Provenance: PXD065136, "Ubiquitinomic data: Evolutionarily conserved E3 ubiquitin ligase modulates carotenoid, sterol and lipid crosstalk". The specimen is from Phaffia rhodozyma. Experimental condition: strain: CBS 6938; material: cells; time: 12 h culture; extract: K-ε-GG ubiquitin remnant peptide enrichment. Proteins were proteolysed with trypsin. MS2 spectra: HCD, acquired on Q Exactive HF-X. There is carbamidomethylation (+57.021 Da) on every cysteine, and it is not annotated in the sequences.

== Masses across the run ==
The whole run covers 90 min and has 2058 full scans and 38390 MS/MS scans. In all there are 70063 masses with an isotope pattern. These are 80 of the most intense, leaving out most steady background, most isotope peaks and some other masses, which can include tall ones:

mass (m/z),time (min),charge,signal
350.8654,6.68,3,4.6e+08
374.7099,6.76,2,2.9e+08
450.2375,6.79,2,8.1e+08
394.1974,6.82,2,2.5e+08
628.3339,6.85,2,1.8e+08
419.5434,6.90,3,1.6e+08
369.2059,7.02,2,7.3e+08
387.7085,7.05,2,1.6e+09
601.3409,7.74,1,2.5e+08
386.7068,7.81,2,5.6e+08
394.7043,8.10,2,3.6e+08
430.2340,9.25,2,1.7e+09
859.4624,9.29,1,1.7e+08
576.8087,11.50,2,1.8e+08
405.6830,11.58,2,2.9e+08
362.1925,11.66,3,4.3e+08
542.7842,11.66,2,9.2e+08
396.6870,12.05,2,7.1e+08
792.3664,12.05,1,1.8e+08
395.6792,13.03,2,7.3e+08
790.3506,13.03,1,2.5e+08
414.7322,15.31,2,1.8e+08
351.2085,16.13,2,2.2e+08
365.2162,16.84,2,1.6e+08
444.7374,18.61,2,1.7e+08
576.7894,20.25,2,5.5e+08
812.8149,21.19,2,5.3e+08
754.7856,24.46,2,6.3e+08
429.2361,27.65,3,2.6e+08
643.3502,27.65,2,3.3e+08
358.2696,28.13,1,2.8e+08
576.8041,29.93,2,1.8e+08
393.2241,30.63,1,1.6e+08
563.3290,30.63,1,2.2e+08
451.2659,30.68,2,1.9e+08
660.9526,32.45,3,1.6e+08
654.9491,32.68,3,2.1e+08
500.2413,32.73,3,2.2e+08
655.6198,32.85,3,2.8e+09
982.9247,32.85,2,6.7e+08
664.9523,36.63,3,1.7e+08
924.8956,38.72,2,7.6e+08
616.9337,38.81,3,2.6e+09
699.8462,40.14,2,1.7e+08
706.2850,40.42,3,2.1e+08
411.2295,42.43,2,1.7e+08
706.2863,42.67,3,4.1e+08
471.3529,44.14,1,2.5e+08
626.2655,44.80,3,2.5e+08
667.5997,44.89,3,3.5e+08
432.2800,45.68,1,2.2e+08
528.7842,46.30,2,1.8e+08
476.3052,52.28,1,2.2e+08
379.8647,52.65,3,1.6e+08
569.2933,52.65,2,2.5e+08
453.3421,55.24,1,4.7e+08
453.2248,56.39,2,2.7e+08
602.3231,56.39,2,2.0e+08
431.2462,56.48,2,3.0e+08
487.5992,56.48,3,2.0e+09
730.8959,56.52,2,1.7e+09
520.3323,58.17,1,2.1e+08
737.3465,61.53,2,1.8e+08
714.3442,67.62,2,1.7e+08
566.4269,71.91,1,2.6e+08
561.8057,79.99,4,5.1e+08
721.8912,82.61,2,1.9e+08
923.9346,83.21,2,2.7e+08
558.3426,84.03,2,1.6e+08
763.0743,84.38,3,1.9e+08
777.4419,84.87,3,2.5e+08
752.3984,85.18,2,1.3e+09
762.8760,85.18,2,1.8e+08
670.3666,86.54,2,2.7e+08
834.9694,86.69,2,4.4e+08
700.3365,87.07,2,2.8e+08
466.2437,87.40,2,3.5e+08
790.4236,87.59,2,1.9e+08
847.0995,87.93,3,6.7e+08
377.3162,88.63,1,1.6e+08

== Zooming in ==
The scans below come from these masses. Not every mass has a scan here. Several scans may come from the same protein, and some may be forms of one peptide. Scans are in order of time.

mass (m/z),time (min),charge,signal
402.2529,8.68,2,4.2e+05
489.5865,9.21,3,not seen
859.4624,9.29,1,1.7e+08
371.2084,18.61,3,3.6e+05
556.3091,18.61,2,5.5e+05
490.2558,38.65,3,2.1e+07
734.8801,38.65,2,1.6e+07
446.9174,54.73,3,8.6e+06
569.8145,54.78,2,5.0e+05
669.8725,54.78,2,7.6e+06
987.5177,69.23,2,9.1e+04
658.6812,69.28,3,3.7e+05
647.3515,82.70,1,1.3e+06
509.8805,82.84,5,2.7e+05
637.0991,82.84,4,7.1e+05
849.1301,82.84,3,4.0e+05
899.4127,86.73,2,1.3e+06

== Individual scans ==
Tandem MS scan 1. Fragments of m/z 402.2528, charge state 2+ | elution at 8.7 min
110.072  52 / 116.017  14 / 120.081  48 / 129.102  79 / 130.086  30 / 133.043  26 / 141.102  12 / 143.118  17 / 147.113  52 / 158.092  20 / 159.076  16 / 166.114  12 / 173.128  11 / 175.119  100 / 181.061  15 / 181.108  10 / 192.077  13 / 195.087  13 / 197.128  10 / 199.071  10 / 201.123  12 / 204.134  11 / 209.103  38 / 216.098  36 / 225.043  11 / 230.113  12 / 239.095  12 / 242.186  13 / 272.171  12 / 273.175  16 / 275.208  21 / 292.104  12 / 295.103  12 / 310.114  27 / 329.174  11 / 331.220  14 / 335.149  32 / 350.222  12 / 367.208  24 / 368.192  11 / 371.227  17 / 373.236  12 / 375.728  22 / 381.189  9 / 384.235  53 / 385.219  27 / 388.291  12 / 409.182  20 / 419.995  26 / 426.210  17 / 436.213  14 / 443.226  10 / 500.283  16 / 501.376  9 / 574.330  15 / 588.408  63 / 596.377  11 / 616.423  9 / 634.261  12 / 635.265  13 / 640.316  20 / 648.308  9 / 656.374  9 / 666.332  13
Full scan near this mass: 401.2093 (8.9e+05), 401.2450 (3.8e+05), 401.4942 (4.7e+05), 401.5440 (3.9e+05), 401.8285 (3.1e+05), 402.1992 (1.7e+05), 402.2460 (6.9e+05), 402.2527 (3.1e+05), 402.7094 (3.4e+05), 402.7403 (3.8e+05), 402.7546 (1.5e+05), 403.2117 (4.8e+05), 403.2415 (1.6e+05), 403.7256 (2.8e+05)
Putative IDs:
1) SQSLIKK (0.99)
Source protein: Cytoplasm protein (A0A0F7SJK3, Phaffia rhodozyma)
Explained peaks: y1-18 (129.10); y1-17 (130.09); y1 (147.11); b2-17 (199.07); b2 (216.10); y2 (275.21); y6-17(2+) (350.22); y3 (388.29); y4 (501.38); y5 (588.41)

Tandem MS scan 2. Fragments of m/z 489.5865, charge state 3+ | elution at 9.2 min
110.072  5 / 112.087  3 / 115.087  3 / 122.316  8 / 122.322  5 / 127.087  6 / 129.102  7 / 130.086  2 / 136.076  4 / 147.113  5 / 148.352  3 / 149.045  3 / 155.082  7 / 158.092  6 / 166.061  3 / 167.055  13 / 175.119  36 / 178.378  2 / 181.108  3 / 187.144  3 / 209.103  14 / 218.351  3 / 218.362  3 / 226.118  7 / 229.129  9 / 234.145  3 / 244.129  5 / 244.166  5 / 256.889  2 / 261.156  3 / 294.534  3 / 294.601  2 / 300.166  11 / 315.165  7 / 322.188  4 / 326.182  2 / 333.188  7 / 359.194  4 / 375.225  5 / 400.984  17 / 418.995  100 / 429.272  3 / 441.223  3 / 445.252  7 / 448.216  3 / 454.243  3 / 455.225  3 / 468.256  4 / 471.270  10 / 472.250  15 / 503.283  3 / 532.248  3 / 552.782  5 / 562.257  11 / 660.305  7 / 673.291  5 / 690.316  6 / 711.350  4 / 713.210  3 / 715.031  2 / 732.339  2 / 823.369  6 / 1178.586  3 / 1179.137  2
Putative IDs:
1) AHIK[+114.0429]NVQNDTGR (0.99)
Source protein: Cytoplasm protein (A0A0F7SJK3, Phaffia rhodozyma)
Explained peaks: imm H (110.07); imm R-17 (112.09); y1-17 (158.09); y1 (175.12); a2 (181.11); b2 (209.10); b3 (322.19); y3 (333.19); y4 (448.22); y5 (562.26); y6-17 (673.29); y6 (690.32)

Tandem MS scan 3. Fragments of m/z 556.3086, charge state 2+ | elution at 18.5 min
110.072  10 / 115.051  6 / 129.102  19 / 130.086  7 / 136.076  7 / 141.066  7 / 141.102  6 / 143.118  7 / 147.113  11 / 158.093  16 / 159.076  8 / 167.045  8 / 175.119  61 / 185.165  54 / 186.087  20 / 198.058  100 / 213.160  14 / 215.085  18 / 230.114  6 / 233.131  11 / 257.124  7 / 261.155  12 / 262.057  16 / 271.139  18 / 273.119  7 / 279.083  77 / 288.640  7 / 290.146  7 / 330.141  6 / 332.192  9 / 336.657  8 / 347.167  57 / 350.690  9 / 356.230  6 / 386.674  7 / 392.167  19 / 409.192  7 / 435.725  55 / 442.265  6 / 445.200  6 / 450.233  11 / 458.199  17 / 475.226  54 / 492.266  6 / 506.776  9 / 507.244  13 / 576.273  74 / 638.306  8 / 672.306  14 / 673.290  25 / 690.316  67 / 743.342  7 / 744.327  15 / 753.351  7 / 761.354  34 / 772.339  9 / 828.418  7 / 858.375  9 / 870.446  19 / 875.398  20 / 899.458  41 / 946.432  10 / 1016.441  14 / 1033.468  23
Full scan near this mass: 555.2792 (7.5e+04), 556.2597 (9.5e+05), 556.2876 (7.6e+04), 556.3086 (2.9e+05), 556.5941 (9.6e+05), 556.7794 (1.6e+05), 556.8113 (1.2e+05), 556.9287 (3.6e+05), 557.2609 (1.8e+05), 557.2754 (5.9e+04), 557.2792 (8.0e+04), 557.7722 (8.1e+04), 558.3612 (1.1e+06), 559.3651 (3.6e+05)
Putative IDs:
1) VIADSHASLAK (0.90)
Source protein: Cytoplasm protein (A0A0F7SJK3, Phaffia rhodozyma)
Explained peaks: imm H (110.07); y1-18 (129.10); y1-17 (130.09); y1 (147.11); a2 (185.17); b2 (213.16); y9(2+) (450.23); y10(2+) (506.78); y8 (828.42); y9 (899.46)

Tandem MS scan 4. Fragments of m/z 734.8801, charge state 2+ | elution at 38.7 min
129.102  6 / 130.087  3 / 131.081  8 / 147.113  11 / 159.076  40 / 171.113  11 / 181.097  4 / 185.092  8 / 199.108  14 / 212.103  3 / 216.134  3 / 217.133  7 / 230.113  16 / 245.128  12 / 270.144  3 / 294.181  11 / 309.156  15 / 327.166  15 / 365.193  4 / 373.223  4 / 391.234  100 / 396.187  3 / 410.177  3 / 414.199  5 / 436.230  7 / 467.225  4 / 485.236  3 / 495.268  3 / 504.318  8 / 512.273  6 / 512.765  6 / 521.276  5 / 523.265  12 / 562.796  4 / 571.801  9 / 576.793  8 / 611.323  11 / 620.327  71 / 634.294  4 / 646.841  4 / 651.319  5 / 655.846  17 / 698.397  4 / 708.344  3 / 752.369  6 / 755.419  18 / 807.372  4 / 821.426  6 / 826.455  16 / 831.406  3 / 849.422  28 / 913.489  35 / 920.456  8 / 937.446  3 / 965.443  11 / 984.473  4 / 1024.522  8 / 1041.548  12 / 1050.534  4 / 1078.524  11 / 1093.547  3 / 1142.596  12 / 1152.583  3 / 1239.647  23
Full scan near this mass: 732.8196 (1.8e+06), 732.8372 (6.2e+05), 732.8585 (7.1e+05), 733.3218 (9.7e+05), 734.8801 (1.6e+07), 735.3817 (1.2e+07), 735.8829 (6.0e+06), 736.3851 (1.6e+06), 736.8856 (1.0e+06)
Putative IDs:
1) SAAPTQSAGGHIPFK (0.99)
Source protein: Cytoplasm protein (A0A0F7SJK3, Phaffia rhodozyma)
Explained peaks: y1-18 (129.10); y1-17 (130.09); a2 (131.08); y1 (147.11); b2 (159.08); internal PT-28 (171.11); internal PT-18 (181.10); internal PT (199.11); b3-18 (212.10); internal PF-28 (217.13); b3 (230.11); internal PF (245.13); internal APT (270.14); y2 (294.18); b4-18 (309.16); b4 (327.17); internal GGHI (365.19); y3-18 (373.22); y3 (391.23); internal PTQS (414.20); internal PTQSA (485.24); internal HIPF (495.27); y4 (504.32); y10-18(2+) (512.27); y10-17(2+) (512.77); y10(2+) (521.28); y11-18(2+) (562.80); y11(2+) (571.80); y12-18(2+) (611.32); y12(2+) (620.33); y13-18(2+) (646.84); y13(2+) (655.85); y6 (698.40); y7 (755.42); y8 (826.46); y9 (913.49); a11 (937.45); b11 (965.44); y10-17 (1024.52); y10 (1041.55); a12 (1050.53); b12 (1078.52); y11 (1142.60); y12 (1239.65)

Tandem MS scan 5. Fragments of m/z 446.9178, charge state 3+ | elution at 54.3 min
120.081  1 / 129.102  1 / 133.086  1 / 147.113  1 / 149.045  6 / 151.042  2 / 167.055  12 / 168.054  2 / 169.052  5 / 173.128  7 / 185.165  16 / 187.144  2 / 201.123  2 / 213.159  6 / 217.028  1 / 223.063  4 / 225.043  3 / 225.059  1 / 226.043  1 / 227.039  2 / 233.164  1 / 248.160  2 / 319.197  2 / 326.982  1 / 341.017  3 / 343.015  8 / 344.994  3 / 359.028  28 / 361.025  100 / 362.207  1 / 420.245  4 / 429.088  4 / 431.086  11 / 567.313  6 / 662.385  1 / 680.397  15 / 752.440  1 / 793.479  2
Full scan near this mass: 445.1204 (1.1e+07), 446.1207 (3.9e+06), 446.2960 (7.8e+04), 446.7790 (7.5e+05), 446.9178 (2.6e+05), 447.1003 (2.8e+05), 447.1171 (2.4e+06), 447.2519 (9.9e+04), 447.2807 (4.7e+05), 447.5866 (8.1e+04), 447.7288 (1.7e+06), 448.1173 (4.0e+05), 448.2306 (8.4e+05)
Putative IDs:
1) TVEGSIVQHLQK (0.90)
Source protein: Cytoplasm protein (A0A0F7SJK3, Phaffia rhodozyma)
Explained peaks: y1-18 (129.10); y1 (147.11); a2 (173.13); b2 (201.12); y6 (752.44)
Likely also present: VIIFTATK, charge 2, m/z 446.78; its peaks: b2 (213.16); y2 (248.16); y3 (319.20); y4 (420.25); y5 (567.31); y6 (680.40); y7 (793.48)

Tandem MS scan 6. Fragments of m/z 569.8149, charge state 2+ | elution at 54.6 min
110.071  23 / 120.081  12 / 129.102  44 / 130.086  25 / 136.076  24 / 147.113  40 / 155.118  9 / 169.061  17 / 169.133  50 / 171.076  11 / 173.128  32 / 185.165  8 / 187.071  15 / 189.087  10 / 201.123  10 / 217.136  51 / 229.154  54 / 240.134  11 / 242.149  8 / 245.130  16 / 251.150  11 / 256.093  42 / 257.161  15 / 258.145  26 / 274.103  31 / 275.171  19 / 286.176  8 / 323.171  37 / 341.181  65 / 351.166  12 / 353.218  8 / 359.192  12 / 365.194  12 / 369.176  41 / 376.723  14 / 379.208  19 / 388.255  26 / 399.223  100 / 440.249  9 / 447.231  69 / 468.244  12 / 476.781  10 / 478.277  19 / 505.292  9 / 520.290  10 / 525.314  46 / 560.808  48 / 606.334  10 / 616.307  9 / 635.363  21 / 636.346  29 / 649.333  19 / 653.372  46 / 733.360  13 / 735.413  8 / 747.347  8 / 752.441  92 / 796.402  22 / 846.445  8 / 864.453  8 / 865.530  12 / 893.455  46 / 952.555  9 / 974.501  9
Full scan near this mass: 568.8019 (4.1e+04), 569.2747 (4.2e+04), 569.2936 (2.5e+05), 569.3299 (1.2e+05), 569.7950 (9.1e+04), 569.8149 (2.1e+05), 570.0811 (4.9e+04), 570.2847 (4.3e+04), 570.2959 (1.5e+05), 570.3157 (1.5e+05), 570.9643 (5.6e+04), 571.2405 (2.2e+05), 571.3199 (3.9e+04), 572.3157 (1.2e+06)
Putative IDs:
1) EGSIVQHLQK (0.99)
Source protein: Cytoplasm protein (A0A0F7SJK3, Phaffia rhodozyma)
Explained peaks: imm H (110.07); y1-18 (129.10); y1-17 (130.09); y1 (147.11); b2-18 (169.06); internal SI-28 (173.13); b2 (187.07); internal SI (201.12); internal LQ (242.15); internal HL (251.15); b3-18 (256.09); y2-18 (257.16); y2-17 (258.15); b3 (274.10); y2 (275.17); internal VQH (365.19); b4-18 (369.18); y6(2+) (376.72); internal QHL (379.21); y3 (388.26); b5-18 (468.24); y8(2+) (476.78); internal IVQH (478.28); y9(2+) (505.29); y4 (525.31); p-18(2+) (560.81); y5-17 (636.35); y5 (653.37); b7-18 (733.36); y6-17 (735.41); y6 (752.44); b8-18 (846.45); b8 (864.45); y7 (865.53); y8 (952.56); b9-18 (974.50)

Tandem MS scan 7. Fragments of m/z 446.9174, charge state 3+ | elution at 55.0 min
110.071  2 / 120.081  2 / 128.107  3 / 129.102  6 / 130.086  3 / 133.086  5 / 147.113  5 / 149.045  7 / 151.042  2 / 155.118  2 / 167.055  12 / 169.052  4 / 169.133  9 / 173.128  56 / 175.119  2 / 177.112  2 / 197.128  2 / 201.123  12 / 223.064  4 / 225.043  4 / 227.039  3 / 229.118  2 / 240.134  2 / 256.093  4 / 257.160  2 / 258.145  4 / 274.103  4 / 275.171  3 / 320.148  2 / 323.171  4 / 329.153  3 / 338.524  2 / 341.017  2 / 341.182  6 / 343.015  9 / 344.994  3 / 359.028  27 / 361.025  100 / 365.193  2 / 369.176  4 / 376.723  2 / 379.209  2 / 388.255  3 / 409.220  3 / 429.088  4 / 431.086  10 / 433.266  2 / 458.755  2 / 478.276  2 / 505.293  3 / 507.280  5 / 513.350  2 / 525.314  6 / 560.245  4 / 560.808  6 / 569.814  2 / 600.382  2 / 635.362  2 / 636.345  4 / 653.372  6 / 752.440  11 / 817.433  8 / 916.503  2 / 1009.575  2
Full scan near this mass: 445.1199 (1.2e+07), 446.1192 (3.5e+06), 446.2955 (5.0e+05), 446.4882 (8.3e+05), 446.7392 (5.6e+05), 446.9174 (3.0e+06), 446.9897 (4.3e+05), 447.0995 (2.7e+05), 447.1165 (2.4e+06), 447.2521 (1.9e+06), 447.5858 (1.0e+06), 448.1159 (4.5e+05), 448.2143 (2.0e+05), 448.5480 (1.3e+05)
Same precursor as scan 5. Recurring here: that scan's b2, y1 and y6.
Putative IDs:
1) TVEGSIVQHLQK (0.99)
Source protein: Cytoplasm protein (A0A0F7SJK3, Phaffia rhodozyma)
Explained peaks: imm H (110.07); y1-18 (129.10); y1-17 (130.09); y1 (147.11); a2 (173.13); b2 (201.12); internal EGS-18 (256.09); y2-18 (257.16); y2-17 (258.15); internal EGS (274.10); y2 (275.17); internal VQH (365.19); b4-18 (369.18); y6(2+) (376.72); internal QHL (379.21); y3 (388.26); y7(2+) (433.27); internal IVQH (478.28); y9(2+) (505.29); y4 (525.31); y10-18(2+) (560.81); y10(2+) (569.81); y5-17 (636.35); y5 (653.37); y6 (752.44); y9 (1009.58)
Likely also present: SSHFTPIPVGCSPLKR, charge 4, m/z 446.49; its peaks: y1 (175.12); y4 (513.35); b5 (560.25); y5 (600.38); y7 (817.43); y8 (916.50)

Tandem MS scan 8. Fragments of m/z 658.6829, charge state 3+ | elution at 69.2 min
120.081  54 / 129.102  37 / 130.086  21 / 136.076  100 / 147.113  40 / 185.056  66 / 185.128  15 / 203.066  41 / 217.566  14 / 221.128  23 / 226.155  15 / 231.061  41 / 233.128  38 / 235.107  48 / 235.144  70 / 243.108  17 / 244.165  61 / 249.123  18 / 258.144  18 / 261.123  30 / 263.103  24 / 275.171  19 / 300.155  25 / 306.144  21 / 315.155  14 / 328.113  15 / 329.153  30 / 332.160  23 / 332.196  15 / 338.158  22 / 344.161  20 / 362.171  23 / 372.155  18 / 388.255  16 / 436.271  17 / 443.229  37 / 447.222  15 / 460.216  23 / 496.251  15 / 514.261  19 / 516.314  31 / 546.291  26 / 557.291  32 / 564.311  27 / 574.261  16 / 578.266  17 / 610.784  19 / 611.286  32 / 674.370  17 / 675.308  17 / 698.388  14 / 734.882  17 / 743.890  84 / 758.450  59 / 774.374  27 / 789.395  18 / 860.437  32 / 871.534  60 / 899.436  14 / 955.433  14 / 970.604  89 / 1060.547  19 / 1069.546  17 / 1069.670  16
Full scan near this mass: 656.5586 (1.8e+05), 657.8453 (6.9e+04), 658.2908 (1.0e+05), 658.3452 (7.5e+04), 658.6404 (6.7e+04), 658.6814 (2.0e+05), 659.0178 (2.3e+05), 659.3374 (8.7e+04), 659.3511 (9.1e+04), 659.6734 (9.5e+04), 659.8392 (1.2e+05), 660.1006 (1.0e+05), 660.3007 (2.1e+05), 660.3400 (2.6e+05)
Putative IDs:
1) DDPYAQNTVVLK[+114.0429]QLQK (0.99)
Source protein: Cytoplasm protein (A0A0F7SJK3, Phaffia rhodozyma)
Explained peaks: y1-18 (129.10); y1-17 (130.09); imm Y (136.08); y1 (147.11); a2 (203.07); b2 (231.06); y2-17 (258.14); y2 (275.17); b3 (328.11); internal PYA (332.16); y3 (388.26); y6(2+) (436.27); internal PYAQ (460.22); y4 (516.31); internal PYAQN (574.26); internal PYAQNT (675.31); y5 (758.45); y6 (871.53); y7 (970.60); y8 (1069.67)

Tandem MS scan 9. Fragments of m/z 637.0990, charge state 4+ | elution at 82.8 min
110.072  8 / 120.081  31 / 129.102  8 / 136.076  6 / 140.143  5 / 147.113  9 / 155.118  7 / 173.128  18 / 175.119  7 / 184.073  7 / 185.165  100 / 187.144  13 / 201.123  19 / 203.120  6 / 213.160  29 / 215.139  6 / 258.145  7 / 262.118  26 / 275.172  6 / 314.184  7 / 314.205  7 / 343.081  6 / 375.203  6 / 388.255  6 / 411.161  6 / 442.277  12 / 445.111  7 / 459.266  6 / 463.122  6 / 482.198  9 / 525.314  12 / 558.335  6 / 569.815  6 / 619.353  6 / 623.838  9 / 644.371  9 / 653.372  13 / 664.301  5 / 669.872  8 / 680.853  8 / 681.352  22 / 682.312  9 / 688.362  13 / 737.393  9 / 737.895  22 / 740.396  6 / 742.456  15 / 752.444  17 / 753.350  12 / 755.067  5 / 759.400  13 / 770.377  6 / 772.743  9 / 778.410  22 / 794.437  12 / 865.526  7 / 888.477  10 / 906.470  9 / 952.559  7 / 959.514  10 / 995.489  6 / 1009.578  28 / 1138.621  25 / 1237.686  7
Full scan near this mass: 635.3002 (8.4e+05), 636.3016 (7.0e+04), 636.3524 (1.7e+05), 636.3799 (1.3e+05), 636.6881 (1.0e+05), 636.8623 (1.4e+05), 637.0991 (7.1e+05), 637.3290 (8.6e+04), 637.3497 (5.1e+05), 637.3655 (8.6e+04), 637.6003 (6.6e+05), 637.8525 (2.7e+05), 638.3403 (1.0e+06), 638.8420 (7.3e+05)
Against scan 7, the neutral mass is about 1206.64 Da heavier. Recurring here: that scan's y1, y2, y3, y4, y5, y6, y9 and y10(2+).
Putative IDs:
1) VIADSHASLAK[+114.0429]TVEGSIVQHLQK (0.99)
Source protein: Cytoplasm protein (A0A0F7SJK3, Phaffia rhodozyma)
Explained peaks: imm H (110.07); y1-18 (129.10); y1 (147.11); a2 (185.17); b2 (213.16); y2-17 (258.15); y2 (275.17); internal AK[+114.0429] (314.18); y3 (388.26); internal ADSH (411.16); y4 (525.31); y10(2+) (569.82); y11(2+) (619.35); y5 (653.37); y12(2+) (669.87); y6 (752.44); y21(3+) (778.41); y7 (865.53); y8 (952.56); y9 (1009.58); y10 (1138.62); y11 (1237.69)
Likely also present: SLIASISSLPER, charge 2, m/z 636.86; its peaks: y1 (175.12); b2 (201.12); b3 (314.21); y6 (688.36); y8 (888.48); y9 (959.51)

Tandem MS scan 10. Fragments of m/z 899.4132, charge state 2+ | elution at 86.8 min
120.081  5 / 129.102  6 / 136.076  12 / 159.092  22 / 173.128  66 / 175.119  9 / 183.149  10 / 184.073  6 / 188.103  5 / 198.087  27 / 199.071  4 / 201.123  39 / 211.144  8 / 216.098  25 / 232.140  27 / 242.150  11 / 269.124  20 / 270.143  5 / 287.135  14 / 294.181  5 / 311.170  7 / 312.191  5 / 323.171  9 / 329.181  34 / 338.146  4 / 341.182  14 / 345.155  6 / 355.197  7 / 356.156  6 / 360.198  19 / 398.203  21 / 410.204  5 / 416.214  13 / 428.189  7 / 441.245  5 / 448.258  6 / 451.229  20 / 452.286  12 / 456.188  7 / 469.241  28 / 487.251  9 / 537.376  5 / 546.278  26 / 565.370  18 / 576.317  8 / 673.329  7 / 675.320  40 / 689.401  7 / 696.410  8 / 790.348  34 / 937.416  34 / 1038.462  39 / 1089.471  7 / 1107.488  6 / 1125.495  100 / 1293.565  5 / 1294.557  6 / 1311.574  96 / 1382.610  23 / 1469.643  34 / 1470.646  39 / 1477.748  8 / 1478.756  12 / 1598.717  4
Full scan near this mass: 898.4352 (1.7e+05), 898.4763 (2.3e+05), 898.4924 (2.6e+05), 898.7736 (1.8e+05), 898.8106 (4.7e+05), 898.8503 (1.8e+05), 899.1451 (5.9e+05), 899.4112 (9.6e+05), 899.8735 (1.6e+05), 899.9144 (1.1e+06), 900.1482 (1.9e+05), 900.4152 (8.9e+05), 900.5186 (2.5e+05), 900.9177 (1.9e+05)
Putative IDs:
1) SIQSAWSTFDEWQGR (0.99)
Source protein: Cytoplasm protein (A0A0F7SJK3, Phaffia rhodozyma)
Explained peaks: imm F (120.08); imm W (159.09); a2 (173.13); y1 (175.12); internal QS-28 (188.10); internal QS-18 (198.09); b2 (201.12); internal QS (216.10); y2 (232.14); internal IQ (242.15); internal QSA-18 (269.12); internal QSA (287.14); b3-18 (311.17); b3 (329.18); internal SAW (345.16); y3 (360.20); b4-18 (398.20); b4 (416.21); b5-18 (469.24); b5 (487.25); y4 (546.28); b6 (673.33); y5 (675.32); y6 (790.35); y7 (937.42); y8 (1038.46); y9-18 (1107.49); y9 (1125.50); y10-18 (1293.57); y10-17 (1294.56); y10 (1311.57); y11 (1382.61); y12 (1469.64); y12 M+1 (1470.65)

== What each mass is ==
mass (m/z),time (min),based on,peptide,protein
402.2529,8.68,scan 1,SQSLIKK,Cytoplasm protein (A0A0F7SJK3)
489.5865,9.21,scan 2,AHIK[+114.0429]NVQNDTGR,Cytoplasm protein (A0A0F7SJK3)
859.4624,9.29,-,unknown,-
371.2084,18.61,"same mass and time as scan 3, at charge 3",VIADSHASLAK,Cytoplasm protein (A0A0F7SJK3)
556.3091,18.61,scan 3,VIADSHASLAK,Cytoplasm protein (A0A0F7SJK3)
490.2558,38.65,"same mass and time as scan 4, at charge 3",SAAPTQSAGGHIPFK,Cytoplasm protein (A0A0F7SJK3)
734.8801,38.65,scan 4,SAAPTQSAGGHIPFK,Cytoplasm protein (A0A0F7SJK3)
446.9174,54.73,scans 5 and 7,TVEGSIVQHLQK,Cytoplasm protein (A0A0F7SJK3)
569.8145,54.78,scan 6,EGSIVQHLQK,Cytoplasm protein (A0A0F7SJK3)
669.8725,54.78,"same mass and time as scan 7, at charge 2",TVEGSIVQHLQK,Cytoplasm protein (A0A0F7SJK3)
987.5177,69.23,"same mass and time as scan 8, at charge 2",DDPYAQNTVVLK[+114.0429]QLQK,Cytoplasm protein (A0A0F7SJK3)
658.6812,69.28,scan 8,DDPYAQNTVVLK[+114.0429]QLQK,Cytoplasm protein (A0A0F7SJK3)
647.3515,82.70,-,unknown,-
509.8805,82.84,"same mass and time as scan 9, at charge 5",VIADSHASLAK[+114.0429]TVEGSIVQHLQK,Cytoplasm protein (A0A0F7SJK3)
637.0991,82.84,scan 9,VIADSHASLAK[+114.0429]TVEGSIVQHLQK,Cytoplasm protein (A0A0F7SJK3)
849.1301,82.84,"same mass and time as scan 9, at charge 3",VIADSHASLAK[+114.0429]TVEGSIVQHLQK,Cytoplasm protein (A0A0F7SJK3)
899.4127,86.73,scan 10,SIQSAWSTFDEWQGR,Cytoplasm protein (A0A0F7SJK3)

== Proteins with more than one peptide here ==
- Scans 1, 2, 3, 4, 5, 6, 7, 8, 9 and 10: 9 peptides of Cytoplasm protein (A0A0F7SJK3, Phaffia rhodozyma). These scans cover residues 17-23, 104-126, 133-144, 181-196, 210-224 and 359-373 of its 594 residues.